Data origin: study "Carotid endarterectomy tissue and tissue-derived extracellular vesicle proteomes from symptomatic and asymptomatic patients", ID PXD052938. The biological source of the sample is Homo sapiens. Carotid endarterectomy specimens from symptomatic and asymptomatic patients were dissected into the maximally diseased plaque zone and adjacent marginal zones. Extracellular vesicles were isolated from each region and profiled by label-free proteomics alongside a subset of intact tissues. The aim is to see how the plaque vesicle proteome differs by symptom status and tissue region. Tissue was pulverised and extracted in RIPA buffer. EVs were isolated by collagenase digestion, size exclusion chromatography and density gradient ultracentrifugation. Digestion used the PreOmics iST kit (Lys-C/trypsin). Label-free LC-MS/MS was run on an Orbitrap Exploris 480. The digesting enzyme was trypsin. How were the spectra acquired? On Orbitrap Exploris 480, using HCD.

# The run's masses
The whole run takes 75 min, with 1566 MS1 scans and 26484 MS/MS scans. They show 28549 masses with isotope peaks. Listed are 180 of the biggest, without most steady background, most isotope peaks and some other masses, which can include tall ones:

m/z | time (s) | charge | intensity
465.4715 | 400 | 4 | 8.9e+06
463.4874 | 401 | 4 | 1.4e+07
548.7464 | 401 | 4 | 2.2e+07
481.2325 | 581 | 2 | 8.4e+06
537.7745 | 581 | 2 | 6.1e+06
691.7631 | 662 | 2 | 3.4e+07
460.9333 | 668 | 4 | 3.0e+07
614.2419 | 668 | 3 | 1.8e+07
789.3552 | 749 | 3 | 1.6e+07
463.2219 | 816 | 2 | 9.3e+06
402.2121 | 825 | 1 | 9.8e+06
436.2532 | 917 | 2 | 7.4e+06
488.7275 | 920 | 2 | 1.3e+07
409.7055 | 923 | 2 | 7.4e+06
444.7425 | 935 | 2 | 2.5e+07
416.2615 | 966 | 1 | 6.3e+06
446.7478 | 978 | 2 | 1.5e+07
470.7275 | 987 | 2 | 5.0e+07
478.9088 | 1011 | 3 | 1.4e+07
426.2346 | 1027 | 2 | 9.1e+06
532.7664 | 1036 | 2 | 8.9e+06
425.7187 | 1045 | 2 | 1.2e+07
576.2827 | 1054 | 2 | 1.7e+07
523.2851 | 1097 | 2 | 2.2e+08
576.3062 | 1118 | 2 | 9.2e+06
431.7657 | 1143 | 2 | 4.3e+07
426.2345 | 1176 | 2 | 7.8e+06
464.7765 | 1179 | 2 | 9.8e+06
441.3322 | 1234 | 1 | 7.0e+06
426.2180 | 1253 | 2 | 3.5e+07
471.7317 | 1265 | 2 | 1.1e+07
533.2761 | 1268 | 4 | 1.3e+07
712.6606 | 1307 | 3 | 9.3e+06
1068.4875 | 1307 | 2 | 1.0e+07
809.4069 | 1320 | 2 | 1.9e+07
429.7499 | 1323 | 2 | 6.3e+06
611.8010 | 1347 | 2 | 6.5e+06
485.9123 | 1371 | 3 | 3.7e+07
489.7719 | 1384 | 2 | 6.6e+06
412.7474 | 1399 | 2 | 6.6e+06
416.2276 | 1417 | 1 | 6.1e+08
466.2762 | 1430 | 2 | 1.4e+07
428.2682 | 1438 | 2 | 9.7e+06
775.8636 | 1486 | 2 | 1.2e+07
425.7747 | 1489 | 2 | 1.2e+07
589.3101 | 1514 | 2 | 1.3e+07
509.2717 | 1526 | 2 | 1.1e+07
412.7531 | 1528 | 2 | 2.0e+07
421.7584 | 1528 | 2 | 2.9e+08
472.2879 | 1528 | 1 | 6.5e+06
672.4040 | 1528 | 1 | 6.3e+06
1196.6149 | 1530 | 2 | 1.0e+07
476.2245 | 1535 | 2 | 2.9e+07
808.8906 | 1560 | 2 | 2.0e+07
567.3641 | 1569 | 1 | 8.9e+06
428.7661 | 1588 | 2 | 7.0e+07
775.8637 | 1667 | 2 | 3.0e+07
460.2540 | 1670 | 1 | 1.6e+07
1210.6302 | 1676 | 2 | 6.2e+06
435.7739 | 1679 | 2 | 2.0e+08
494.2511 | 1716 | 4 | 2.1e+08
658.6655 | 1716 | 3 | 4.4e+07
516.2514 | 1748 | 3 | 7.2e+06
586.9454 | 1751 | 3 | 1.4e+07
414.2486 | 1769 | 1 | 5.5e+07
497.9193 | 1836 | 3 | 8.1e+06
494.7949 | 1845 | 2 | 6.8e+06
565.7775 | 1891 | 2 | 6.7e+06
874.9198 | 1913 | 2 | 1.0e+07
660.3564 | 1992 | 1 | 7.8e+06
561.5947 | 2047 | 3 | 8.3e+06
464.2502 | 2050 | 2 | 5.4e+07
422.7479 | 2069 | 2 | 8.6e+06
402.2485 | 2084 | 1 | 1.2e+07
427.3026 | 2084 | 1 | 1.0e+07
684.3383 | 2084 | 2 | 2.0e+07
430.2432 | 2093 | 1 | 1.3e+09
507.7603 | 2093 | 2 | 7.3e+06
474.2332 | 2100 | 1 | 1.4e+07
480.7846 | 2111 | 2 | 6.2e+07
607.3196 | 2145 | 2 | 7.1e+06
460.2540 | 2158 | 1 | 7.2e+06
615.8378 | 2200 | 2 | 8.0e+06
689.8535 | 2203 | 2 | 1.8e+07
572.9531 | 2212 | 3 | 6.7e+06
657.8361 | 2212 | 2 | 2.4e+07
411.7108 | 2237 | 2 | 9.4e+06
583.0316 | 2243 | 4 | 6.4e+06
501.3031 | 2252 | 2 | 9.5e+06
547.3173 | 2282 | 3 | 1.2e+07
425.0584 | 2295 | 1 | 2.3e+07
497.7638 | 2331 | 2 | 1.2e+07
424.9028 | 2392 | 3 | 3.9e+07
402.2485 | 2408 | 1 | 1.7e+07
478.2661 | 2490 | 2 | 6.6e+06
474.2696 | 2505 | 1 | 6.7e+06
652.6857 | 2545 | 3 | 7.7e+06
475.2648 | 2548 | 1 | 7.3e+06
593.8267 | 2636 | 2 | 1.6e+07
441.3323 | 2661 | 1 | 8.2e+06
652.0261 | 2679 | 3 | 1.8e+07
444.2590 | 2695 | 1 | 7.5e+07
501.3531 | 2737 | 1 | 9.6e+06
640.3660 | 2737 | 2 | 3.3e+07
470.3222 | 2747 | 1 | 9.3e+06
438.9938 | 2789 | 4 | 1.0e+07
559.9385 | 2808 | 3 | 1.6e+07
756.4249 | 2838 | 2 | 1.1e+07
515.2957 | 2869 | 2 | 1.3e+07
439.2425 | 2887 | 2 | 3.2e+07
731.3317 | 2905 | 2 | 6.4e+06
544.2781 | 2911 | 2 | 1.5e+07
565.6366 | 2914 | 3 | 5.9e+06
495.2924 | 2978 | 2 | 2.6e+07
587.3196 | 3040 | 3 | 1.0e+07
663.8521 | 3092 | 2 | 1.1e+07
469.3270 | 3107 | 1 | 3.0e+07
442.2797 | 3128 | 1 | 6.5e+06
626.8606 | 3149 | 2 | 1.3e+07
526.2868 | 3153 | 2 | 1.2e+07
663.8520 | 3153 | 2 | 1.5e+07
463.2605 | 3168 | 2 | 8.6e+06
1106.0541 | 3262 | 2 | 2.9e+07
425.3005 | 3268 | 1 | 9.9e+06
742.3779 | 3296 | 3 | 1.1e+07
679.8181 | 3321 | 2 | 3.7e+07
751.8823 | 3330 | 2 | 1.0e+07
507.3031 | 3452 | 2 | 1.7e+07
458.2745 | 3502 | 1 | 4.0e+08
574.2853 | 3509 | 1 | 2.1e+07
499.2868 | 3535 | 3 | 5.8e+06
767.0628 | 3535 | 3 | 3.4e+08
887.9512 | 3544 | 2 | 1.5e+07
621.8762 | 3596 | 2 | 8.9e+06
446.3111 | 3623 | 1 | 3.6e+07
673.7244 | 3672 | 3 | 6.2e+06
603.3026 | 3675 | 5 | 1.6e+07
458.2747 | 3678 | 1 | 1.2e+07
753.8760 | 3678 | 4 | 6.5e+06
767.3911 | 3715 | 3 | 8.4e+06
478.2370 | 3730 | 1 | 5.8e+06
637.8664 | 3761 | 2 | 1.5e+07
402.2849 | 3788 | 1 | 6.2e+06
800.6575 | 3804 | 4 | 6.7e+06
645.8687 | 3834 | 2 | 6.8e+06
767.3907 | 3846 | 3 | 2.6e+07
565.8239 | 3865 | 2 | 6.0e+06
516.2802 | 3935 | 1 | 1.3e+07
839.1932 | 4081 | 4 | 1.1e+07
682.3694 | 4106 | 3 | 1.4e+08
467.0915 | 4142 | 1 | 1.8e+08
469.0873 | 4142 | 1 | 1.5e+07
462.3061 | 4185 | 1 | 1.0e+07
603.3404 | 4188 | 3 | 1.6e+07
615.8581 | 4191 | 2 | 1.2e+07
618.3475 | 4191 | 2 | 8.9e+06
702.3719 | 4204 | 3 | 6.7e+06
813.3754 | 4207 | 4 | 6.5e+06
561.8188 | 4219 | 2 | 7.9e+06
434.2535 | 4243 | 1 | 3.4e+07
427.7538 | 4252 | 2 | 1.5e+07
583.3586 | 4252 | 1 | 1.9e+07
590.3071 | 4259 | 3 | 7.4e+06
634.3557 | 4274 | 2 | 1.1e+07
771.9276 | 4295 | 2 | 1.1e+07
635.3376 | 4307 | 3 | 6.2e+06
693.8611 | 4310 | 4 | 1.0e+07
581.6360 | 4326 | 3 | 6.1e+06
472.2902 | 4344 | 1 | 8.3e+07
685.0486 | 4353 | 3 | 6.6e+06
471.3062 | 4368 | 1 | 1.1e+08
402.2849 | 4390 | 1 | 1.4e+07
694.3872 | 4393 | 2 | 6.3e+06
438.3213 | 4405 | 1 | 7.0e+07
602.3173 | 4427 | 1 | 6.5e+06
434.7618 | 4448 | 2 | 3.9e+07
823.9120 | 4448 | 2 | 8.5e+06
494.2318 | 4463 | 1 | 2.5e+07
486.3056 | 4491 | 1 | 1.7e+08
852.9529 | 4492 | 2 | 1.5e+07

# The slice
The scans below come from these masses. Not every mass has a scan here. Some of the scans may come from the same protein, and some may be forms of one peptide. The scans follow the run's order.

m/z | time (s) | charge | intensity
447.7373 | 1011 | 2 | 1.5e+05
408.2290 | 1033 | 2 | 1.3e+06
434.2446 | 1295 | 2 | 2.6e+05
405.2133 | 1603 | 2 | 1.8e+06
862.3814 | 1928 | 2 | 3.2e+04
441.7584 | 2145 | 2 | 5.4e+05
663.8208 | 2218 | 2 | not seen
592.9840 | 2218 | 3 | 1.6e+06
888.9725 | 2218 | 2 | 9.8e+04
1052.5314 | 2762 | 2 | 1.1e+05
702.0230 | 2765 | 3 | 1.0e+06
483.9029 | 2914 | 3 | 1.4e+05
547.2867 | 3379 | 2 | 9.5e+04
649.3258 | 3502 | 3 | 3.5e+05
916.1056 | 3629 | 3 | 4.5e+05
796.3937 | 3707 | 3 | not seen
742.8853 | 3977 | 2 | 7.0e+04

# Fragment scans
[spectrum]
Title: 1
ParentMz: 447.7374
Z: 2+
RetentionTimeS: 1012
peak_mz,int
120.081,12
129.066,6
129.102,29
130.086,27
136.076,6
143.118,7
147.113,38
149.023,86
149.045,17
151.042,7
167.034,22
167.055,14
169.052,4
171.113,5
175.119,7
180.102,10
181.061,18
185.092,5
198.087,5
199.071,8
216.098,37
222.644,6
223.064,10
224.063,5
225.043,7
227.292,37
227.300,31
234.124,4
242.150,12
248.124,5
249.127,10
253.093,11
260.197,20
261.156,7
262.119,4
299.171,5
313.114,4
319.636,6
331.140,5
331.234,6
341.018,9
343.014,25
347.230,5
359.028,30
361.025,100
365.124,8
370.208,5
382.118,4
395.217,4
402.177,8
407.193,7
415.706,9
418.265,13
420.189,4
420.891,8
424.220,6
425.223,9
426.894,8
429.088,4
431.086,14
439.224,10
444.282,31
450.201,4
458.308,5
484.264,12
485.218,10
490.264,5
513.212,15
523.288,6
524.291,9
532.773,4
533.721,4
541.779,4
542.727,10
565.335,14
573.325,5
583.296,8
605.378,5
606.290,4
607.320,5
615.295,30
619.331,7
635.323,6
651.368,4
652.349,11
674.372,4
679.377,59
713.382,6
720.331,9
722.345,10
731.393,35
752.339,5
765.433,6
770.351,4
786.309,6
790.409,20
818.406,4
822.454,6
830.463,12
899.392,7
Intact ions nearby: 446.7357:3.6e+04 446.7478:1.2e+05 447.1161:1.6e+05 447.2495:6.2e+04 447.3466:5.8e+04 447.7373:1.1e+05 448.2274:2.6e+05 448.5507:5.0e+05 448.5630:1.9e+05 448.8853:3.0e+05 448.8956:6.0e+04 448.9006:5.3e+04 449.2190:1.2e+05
Annotated peaks: 120.081 is Imm-F, 129.102 is y1-H2O, 130.086 is y1-NH3, 147.113 is y1, 198.087 is b2-H2O, 199.071 is b2-NH3, 216.098 is b2, 260.197 is y2, 313.114 is b3-NH3, 331.234 is y3, 395.217 is y7-H2O++, 418.265 is y4, 420.189 is int(NFSA), 439.224 is parent-NH3++, 565.335 is y5, 679.377 is y6, 790.409 is y7-NH3
Sequence: SQNFSALK
Confidence: 99%
Alternatives: none close
From: Carboxypeptidase M (CPM, P14384)

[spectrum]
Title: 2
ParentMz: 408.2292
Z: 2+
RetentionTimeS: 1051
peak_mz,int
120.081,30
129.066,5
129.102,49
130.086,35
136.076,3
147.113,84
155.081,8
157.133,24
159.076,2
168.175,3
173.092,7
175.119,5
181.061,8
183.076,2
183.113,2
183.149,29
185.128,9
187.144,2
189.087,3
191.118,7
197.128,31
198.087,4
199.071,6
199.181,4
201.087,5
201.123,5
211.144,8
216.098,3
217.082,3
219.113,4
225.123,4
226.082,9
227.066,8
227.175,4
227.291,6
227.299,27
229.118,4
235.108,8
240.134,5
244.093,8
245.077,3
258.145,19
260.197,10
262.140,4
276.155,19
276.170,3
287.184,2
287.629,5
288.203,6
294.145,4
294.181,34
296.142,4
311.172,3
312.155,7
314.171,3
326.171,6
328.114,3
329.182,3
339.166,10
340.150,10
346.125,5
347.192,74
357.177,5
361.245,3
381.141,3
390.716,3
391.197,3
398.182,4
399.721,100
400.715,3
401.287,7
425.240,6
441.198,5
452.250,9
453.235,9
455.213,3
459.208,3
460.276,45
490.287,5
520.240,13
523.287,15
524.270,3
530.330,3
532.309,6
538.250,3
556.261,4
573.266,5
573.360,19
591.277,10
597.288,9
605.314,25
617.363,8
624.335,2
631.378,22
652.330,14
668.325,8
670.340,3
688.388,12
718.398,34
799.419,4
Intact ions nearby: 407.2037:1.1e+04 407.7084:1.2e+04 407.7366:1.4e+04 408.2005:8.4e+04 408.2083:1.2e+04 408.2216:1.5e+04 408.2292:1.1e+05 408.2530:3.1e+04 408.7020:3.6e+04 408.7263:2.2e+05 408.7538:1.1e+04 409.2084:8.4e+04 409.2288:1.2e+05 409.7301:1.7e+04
Annotated peaks: 129.102 is y1-H2O, 130.086 is y1-NH3, 147.113 is y1, 183.149 is a2, 211.144 is b2, 260.197 is y2, 326.171 is b3, 328.114 is int(DET-H2O), 346.125 is int(DET), 361.245 is y3, 455.213 is b4, 459.208 is int(LDET), 490.287 is y4, 538.250 is b5-H2O, 556.261 is b5, 605.314 is y5, 718.398 is y6
Sequence: PLDETLK
Confidence: 99%
Alternatives: none close
From: Annexin A1 (ANXA1, P04083)

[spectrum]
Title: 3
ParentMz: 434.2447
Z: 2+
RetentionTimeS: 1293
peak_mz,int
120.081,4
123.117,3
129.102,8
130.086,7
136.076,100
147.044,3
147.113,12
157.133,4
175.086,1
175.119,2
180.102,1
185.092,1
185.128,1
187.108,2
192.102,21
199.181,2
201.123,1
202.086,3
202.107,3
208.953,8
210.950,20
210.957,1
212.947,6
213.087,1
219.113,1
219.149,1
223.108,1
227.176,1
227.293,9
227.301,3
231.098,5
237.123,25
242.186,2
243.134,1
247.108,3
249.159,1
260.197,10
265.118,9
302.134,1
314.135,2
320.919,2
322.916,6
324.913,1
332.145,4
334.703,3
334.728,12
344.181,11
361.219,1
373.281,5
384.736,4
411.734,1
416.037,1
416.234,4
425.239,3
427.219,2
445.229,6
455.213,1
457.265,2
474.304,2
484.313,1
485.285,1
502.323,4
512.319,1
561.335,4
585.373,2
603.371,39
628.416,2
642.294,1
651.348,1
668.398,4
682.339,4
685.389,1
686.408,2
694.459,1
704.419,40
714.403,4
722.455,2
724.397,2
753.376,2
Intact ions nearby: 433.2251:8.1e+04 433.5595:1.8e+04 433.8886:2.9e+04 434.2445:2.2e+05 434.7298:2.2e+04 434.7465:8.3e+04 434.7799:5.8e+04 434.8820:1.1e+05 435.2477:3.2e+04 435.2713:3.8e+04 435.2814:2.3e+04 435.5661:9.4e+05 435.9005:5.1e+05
Annotated peaks: 129.102 is y1-H2O, 130.086 is y1-NH3, 136.076 is Imm-Y, 147.113 is y1, 199.181 is int(II-CO), 213.087 is int(TE-H2O), 227.176 is int(II), 231.098 is int(TE), 237.123 is a2, 242.186 is y2-H2O, 243.134 is int(EI), 247.108 is b2-H2O, 260.197 is y2, 265.118 is b2, 314.135 is int(TTE-H2O), 332.145 is int(TTE), 344.181 is int(TEI), 373.281 is y3, 425.239 is parent-H2O++, 445.229 is int(TTEI), 457.265 is int(TEII), 484.313 is y4-H2O, 502.323 is y4, 603.371 is y5, 686.408 is y6-H2O, 704.419 is y6
Sequence: YTTEIIK
Confidence: 99%
Alternatives: none close
From: Complement C1r subcomponent (C1R, P00736)

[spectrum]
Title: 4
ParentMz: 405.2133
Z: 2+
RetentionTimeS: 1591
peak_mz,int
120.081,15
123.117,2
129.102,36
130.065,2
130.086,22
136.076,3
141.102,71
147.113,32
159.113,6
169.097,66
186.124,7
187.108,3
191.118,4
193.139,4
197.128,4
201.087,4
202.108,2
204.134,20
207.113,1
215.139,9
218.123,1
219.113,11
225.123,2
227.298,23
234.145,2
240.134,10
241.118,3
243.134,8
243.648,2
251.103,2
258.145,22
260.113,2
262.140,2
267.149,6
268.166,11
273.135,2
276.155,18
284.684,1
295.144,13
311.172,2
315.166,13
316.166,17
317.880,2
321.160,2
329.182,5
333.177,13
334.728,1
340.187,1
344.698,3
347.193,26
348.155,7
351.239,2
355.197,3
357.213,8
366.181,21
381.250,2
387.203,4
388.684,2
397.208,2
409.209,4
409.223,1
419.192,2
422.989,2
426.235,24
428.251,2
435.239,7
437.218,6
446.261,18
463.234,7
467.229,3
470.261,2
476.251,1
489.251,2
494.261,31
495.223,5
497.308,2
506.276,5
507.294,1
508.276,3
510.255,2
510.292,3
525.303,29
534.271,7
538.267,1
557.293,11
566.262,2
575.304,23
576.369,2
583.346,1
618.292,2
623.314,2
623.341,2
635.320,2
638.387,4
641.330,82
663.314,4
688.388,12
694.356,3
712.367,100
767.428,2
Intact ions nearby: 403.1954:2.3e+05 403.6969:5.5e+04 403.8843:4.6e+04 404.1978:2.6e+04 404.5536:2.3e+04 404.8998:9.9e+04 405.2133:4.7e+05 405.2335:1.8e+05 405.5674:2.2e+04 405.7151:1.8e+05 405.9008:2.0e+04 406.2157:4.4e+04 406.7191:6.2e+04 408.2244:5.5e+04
Annotated peaks: 120.081 is Imm-F, 129.102 is y1-H2O, 130.086 is y1-NH3, 141.102 is a2, 147.113 is y1, 169.097 is b2, 191.118 is int(AF-CO), 201.087 is int(AE), 219.113 is int(AF), 258.145 is y2-H2O, 267.149 is int(FF-CO), 276.155 is y2, 295.144 is int(FF), 316.166 is b3, 329.182 is y3-H2O, 347.193 is y3, 348.155 is int(FAE), 366.181 is int(AFF), 435.239 is a4, 437.218 is int(AFFA), 463.234 is b4, 476.251 is y4-H2O, 494.261 is y4, 495.223 is int(FFAE), 506.276 is a5, 534.271 is b5, 623.314 is y5-H2O, 635.320 is a6, 641.330 is y5, 663.314 is b6, 694.356 is y6-H2O, 712.367 is y6
Sequence: PAFFAEK
Confidence: 99%
Alternatives: none close
From: Annexin A1 (ANXA1, P04083)

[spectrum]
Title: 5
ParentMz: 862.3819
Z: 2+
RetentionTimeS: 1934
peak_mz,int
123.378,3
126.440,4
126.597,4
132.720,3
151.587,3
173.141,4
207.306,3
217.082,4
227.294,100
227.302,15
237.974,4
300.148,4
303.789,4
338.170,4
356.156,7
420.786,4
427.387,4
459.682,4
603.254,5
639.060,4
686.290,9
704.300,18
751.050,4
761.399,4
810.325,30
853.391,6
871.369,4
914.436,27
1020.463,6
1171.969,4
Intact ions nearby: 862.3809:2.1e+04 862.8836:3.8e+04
Annotated peaks: 356.156 is int(PGSN), 603.254 is b6, 686.290 is b7-H2O, 704.300 is b7, 810.325 is y8, 914.436 is b9, 1020.463 is y10
Sequence: AGHSSYTPLPGSNYSEG
Confidence: 60%
Alternatives: none close
From: HLA class II histocompatibility antigen, DM beta chain (HLA-DMB, P28068), if the peptide is right

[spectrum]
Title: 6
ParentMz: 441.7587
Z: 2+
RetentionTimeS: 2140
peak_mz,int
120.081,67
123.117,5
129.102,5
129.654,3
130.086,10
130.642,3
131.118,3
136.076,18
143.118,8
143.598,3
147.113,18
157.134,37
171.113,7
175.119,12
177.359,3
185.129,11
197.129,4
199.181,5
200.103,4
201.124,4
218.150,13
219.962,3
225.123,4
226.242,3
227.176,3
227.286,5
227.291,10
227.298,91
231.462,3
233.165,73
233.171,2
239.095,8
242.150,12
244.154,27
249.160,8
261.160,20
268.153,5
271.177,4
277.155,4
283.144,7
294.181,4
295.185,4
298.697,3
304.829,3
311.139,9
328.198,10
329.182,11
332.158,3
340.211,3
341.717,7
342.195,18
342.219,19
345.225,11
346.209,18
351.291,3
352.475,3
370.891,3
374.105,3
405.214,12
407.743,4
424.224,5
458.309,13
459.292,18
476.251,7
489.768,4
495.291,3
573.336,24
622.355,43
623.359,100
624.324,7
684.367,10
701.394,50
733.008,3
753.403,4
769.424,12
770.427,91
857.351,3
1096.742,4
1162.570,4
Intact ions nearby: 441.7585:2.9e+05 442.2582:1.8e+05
Annotated peaks: 120.081 is Imm-F, 129.102 is y1-H2O, 130.086 is y1-NH3, 136.076 is Imm-Y, 147.113 is y1, 201.124 is y2-NH3, 218.150 is y2, 233.165 is a2, 261.160 is b2, 328.198 is y3-H2O, 329.182 is y3-NH3, 346.209 is y3, 405.214 is int(YLQ), 424.224 is b3, 459.292 is y4, 476.251 is int(YLQA), 622.355 is y5, 769.424 is y6
Sequence: IFYLQAK
Confidence: 99%
Alternatives: none close
From: Urea transporter 1 (SLC14A1, Q13336)

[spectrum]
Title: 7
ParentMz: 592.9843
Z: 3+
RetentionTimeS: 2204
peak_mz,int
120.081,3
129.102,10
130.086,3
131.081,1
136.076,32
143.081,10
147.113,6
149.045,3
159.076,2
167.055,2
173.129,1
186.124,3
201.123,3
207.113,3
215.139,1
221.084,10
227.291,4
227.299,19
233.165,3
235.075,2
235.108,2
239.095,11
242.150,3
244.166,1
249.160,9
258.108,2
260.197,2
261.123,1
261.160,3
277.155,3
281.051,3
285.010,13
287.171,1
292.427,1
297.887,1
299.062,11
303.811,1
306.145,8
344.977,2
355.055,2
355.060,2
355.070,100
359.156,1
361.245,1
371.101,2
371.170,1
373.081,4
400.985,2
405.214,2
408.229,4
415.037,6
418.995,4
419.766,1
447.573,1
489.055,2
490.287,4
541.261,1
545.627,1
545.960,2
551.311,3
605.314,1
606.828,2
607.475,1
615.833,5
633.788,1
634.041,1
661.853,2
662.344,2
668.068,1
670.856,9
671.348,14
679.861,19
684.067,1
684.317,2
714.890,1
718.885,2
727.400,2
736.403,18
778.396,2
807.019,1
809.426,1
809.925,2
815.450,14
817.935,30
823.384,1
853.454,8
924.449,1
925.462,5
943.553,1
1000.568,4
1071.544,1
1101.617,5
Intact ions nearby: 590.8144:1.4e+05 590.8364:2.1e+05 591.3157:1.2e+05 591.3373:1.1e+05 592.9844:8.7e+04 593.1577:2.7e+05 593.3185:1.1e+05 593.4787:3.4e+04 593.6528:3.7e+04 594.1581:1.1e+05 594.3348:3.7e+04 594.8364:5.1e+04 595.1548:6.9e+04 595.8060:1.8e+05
Relative to scan 2, the neutral mass is about 961.49 Da heavier. Recurring here: scan 2's y1, y2, y3, y4 and y5.
Annotated peaks: 129.102 is y1-H2O, 130.086 is y1-NH3, 131.081 is int(TG-CO), 136.076 is Imm-Y, 143.081 is b2, 147.113 is y1, 159.076 is int(TG), 186.124 is int(GK), 207.113 is int(AY-CO), 215.139 is int(TL), 235.108 is int(AY), 242.150 is int(LQ), 249.160 is int(YL-CO), 258.108 is int(QE), 260.197 is y2, 277.155 is int(YL), 287.171 is int(TGK), 306.145 is b3, 359.156 is int(QET), 361.245 is y3, 405.214 is int(YLQ), 408.229 is y7++, 490.287 is y4, 545.627 is y14+++, 545.960 is y14+++ M+1, 551.311 is y10++, 605.314 is y5, 606.828 is y11-H2O++, 615.833 is y11++, 670.856 is y12-H2O++, 671.348 is y12-NH3++, 679.861 is y12++, 727.400 is y13-H2O++, 736.403 is y13++, 809.426 is y14-NH3++, 809.925 is y14-NH3++ M+1, 815.450 is y7, 817.935 is y14++, 853.454 is y15++, 943.553 is y8, 1000.568 is y9, 1101.617 is y10
Sequence: AAYLQETGKPLDETLK
Confidence: 99%
Alternatives: none close
From: Annexin A1 (ANXA1, P04083)

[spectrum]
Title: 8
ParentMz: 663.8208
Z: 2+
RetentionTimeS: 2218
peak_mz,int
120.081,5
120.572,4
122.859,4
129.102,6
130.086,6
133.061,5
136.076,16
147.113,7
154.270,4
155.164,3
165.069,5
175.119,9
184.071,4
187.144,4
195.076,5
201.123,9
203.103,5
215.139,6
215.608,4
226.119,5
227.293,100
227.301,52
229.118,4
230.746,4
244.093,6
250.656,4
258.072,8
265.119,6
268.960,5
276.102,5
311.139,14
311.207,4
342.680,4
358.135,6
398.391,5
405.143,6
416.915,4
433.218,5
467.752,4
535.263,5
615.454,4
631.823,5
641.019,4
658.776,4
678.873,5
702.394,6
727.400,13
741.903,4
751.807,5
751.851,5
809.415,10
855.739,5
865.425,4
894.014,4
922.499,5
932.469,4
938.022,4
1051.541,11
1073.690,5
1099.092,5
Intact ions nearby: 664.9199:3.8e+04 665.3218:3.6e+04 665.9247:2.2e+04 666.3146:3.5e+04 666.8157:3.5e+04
Annotated peaks: 136.076 is Imm-Y, 175.119 is y1, 276.102 is b2, 405.143 is b3, 631.823 is parent-CH4SO++, 809.415 is y6, 922.499 is y7, 1051.541 is y8
Sequence: M(ox)QEIYQELTR
Confidence: 90%
Alternatives: none close
From: CD209 antigen (CD209, Q9NNX6)

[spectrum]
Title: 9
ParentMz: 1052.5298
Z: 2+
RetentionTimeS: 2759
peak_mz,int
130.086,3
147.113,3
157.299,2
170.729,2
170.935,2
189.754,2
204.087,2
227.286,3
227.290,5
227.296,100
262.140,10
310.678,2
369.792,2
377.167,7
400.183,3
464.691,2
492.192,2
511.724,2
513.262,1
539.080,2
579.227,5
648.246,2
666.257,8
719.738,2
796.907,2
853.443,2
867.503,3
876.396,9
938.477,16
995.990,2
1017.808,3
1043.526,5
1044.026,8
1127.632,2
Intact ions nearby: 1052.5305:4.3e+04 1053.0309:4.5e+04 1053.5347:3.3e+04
Annotated peaks: 130.086 is y1-NH3, 147.113 is y1, 262.140 is y2, 377.167 is y3, 400.183 is b4, 492.192 is y4, 513.262 is b5, 579.227 is y5, 648.246 is y6-H2O, 666.257 is y6, 867.503 is b8, 876.396 is y8, 938.477 is y17++, 995.990 is y18++, 1043.526 is parent-H2O++, 1044.026 is parent-NH3++
Sequence: IDGNLVVRPYTPISSDDDK
Confidence: 99%
Alternatives: none close
From: NADH-cytochrome b5 reductase 3 (CYB5R3, P00387)

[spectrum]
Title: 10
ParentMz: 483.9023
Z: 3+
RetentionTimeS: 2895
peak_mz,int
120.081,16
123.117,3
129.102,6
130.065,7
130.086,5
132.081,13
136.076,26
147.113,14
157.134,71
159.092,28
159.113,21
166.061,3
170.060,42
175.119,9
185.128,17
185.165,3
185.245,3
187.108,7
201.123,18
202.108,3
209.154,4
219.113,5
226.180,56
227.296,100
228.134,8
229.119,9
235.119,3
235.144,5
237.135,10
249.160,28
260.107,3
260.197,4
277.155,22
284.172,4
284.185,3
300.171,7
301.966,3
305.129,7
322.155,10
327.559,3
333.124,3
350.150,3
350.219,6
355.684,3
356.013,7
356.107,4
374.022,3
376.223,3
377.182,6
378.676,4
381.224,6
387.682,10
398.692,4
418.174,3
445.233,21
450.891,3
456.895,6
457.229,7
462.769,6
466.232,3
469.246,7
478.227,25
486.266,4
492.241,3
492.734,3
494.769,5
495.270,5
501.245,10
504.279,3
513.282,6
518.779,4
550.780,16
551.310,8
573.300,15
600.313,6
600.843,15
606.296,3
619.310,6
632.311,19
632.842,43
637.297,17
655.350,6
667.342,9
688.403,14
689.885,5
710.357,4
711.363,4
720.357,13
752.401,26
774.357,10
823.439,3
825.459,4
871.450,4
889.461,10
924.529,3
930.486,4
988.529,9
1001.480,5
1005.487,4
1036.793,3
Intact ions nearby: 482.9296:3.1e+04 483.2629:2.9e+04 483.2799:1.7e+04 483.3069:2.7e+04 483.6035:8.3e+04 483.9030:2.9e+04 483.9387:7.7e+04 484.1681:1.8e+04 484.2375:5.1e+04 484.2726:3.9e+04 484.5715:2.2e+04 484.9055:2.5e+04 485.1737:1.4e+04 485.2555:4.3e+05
Annotated peaks: 136.076 is Imm-Y, 159.092 is Imm-W, 175.119 is y1, 322.155 is a2, 350.150 is b2, 355.684 is y6-CH4SO++, 378.676 is y6-H2O++, 387.682 is y6++, 398.692 is b6-NH3++, 469.246 is y8-CH4SO++, 478.227 is parent-NH3+++, 486.266 is y4-CH4SO, 492.241 is y8-H2O++, 492.734 is y8-NH3++, 501.245 is y8++, 518.779 is y9-CH4SO++, 550.780 is y9++, 573.300 is y5-CH4SO, 600.313 is y10-CH4SO++, 632.311 is y10++, 637.297 is y5, 710.357 is y6-CH4SO, 774.357 is y6, 823.439 is y7-CH4SO, 1001.480 is y8
Sequence: WYVNLHSLM(ox)DR
Confidence: 98%
Alternatives: none close
From: Endonuclease domain-containing 1 protein (ENDOD1, O94919)
Likely co-fragmented peptide: ALYIVHPTM(ox)FIK (3+), giving 147.113 is y1, 185.128 is b2, 260.197 is y2, 655.350 is y5, 752.401 is y6, 889.461 is y7, 988.529 is y8

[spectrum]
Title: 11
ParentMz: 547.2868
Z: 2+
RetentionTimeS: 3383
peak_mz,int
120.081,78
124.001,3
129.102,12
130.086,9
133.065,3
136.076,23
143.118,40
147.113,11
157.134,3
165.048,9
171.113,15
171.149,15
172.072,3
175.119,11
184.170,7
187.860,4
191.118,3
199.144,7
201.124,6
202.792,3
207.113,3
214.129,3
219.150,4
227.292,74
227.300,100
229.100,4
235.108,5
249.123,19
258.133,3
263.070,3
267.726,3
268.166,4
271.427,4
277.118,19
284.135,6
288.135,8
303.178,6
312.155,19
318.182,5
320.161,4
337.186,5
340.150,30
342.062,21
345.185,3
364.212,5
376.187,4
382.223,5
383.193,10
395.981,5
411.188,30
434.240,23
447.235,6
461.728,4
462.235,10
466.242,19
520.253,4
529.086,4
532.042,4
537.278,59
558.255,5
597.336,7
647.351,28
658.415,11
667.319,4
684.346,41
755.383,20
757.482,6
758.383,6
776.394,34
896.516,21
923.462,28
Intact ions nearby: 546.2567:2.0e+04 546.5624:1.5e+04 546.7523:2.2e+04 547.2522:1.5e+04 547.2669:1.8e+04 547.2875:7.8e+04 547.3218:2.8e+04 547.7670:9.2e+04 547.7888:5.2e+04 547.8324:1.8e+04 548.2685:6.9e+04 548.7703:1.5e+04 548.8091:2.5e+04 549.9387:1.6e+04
Annotated peaks: 120.081 is Imm-F, 129.102 is y1-H2O, 130.086 is y1-NH3, 143.118 is a2, 147.113 is y1, 171.113 is b2, 318.182 is b3, 320.161 is y2-NH3, 337.186 is y2, 376.187 is int(FEV), 434.240 is y3, 462.235 is y7++, 647.351 is y5, 758.383 is y6-H2O, 776.394 is y6, 923.462 is y7
Sequence: GLFEVNPW(kyn)K
Confidence: 90%
Alternatives: none close
From: Adipocyte plasma membrane-associated protein (APMAP, Q9HDC9)

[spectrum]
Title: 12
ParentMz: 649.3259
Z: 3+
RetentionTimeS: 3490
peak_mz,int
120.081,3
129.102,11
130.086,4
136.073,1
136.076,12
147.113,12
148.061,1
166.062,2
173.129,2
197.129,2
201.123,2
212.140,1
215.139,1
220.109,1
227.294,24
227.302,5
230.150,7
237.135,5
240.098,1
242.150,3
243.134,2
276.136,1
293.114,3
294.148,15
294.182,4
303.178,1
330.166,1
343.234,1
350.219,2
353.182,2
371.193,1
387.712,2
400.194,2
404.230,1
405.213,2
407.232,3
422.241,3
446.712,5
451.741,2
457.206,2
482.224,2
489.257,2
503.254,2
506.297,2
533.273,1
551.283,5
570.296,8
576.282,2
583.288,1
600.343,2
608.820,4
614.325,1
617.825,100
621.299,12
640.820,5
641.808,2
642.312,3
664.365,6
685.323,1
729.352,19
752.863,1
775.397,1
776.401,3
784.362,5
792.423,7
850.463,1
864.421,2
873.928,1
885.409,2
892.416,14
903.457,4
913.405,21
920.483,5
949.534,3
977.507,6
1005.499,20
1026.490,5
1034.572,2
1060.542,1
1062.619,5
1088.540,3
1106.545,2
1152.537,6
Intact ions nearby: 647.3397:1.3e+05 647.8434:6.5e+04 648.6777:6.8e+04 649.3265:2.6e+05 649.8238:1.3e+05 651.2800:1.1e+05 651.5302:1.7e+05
Annotated peaks: 120.081 is Imm-F, 129.102 is y1-H2O, 130.086 is y1-NH3, 136.076 is Imm-Y, 147.113 is y1, 294.182 is y2, 353.182 is int(ELQ-H2O), 371.193 is int(ELQ), 387.712 is y6-H2O++, 404.230 is y3-H2O, 405.213 is y3-NH3, 422.241 is y3, 451.741 is y7-H2O++, 457.206 is b7++, 533.273 is y4-H2O, 551.283 is y4, 621.299 is b5, 641.808 is b10++, 664.365 is y5, 775.397 is y6-NH3, 784.362 is b6, 792.423 is y6, 885.409 is a7, 903.457 is y7-NH3, 913.405 is b7, 920.483 is y7, 1026.490 is b8
Sequence: RFSTEYELQQLEQFK
Confidence: 99%
Alternatives: none close
From: Aminopeptidase N (ANPEP, P15144)
Likely co-fragmented peptide: VHLVGIDIFTGK (2+), giving 237.135 is b2, 350.219 is b3, 850.463 is y8, 949.534 is y9, 1062.619 is y10

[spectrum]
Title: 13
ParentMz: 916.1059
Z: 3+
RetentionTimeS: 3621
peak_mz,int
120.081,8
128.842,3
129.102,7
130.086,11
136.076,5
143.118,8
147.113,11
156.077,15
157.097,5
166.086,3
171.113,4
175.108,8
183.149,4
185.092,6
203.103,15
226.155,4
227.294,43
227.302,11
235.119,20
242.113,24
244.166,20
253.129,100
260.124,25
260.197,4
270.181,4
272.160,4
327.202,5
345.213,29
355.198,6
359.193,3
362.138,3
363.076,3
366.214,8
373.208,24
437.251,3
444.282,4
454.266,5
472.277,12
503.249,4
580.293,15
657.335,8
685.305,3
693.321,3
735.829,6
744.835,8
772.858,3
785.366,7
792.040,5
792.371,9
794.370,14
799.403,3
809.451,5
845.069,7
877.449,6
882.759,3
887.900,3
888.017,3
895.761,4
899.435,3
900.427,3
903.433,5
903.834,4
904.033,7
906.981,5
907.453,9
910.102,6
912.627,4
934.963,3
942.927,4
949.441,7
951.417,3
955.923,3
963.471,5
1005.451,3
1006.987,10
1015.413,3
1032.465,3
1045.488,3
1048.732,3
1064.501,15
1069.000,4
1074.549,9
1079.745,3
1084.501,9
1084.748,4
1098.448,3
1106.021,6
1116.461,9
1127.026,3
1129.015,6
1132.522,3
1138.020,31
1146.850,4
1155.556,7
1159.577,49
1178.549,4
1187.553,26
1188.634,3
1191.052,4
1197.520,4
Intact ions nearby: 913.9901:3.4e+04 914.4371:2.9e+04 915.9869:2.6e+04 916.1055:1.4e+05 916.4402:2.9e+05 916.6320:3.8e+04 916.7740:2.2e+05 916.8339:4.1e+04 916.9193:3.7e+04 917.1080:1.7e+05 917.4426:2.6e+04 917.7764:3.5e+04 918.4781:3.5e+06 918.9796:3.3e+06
Annotated peaks: no assignments
Sequence: unknown

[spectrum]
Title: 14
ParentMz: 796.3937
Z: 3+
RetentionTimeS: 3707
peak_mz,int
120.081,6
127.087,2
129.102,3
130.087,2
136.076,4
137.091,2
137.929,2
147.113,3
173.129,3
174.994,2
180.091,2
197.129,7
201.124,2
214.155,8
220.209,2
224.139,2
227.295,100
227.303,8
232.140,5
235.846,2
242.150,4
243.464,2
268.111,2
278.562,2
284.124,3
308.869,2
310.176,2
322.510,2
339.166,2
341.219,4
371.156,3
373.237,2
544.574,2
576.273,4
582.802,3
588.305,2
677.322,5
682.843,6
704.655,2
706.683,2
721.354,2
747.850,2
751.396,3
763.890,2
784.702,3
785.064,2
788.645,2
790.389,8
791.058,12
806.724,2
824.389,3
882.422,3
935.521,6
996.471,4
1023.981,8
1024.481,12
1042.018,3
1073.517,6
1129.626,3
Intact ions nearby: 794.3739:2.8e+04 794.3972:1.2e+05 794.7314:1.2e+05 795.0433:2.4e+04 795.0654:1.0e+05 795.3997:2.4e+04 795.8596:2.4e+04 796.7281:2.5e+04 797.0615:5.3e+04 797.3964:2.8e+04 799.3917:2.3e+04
Annotated peaks: 120.081 is Imm-F, 214.155 is a2, 224.139 is b2-H2O, 232.140 is y2, 242.150 is b2, 284.124 is int(GPE), 339.166 is y7++, 341.219 is b3, 371.156 is int(GPES), 576.273 is y6, 677.322 is y7, 790.389 is parent-H2O+++, 824.389 is y8, 882.422 is y17++, 1023.981 is y20++, 1024.481 is y20++ M+1, 1073.517 is y21++
Sequence: QLVGPESIAHIGDVM(ox)FTGTADGR
Confidence: 85%
Alternatives: none close
From: Adipocyte plasma membrane-associated protein (APMAP, Q9HDC9)

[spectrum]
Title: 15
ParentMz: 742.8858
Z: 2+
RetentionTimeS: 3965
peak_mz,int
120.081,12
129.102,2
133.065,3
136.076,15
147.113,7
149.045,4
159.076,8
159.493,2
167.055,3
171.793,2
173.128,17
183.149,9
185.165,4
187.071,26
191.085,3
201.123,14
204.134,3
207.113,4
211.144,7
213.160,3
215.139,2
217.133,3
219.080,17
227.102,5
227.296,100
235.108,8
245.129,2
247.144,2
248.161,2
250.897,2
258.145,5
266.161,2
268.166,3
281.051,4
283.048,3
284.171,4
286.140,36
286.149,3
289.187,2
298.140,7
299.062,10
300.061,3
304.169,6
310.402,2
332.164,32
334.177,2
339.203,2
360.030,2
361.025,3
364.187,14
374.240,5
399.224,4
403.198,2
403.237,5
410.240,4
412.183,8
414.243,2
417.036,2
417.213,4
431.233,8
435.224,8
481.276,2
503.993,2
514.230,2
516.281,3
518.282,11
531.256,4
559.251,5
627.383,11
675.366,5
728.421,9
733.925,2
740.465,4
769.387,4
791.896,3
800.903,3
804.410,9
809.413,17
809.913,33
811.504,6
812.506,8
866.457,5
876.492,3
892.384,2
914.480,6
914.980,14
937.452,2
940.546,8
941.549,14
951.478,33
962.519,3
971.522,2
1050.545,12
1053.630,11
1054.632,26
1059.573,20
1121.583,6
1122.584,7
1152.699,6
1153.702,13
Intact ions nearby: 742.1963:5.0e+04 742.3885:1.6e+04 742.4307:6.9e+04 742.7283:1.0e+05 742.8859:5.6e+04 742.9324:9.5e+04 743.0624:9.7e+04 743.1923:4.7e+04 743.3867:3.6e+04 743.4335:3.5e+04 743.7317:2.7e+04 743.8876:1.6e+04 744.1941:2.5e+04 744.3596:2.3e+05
Annotated peaks: 120.081 is Imm-F, 129.102 is y1-H2O, 136.076 is Imm-Y, 147.113 is y1, 173.128 is a2, 201.123 is b2, 364.187 is b3, 374.240 is y3, 417.213 is b4-H2O, 435.224 is b4, 516.281 is b5-H2O, 675.366 is y6, 804.410 is y7, 951.478 is y8, 1050.545 is y9, 1121.583 is y10, 1122.584 is y10 M+1
Sequence: SIYAVFESDVNLK
Confidence: 99%
Alternatives: none close
From: Platelet glycoprotein 4 (CD36, P16671)
Likely co-fragmented peptide: GEVLPLPEANFPSFPLPHHK (3+), giving 187.071 is b2, 284.171 is y2, 286.140 is b3, 399.224 is b4, 518.282 is y4, 728.421 is y6, 962.519 is y8, 1059.573 is y9

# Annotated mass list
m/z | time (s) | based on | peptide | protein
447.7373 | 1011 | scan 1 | SQNFSALK | CPM
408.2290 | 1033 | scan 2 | PLDETLK | ANXA1
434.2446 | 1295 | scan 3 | YTTEIIK | C1R
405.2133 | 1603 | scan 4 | PAFFAEK | ANXA1
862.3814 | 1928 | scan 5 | AGHSSYTPLPGSNYSEG (uncertain) | HLA-DMB, if the peptide is right
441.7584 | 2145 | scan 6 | IFYLQAK | SLC14A1
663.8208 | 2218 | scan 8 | M(ox)QEIYQELTR | CD209
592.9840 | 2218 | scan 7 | AAYLQETGKPLDETLK | ANXA1
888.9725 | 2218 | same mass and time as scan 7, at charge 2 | AAYLQETGKPLDETLK | ANXA1
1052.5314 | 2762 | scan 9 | IDGNLVVRPYTPISSDDDK | CYB5R3
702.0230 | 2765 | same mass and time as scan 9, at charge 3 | IDGNLVVRPYTPISSDDDK | CYB5R3
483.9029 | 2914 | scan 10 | WYVNLHSLM(ox)DR | ENDOD1
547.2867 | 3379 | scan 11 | GLFEVNPW(kyn)K | APMAP
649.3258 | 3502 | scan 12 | RFSTEYELQQLEQFK | ANPEP
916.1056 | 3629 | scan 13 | unknown | -
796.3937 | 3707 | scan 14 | QLVGPESIAHIGDVM(ox)FTGTADGR | APMAP
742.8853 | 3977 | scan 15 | SIYAVFESDVNLK | CD36

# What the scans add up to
- Scans 2, 4 and 7: 3 peptides of Annexin A1 (ANXA1, P04083). These scans cover residues 82-97 and 275-281 of its 346 residues.
- Scans 11 and 14: 2 peptides of Adipocyte plasma membrane-associated protein (APMAP, Q9HDC9). These scans cover residues 98-120 and 171-179 of its 416 residues.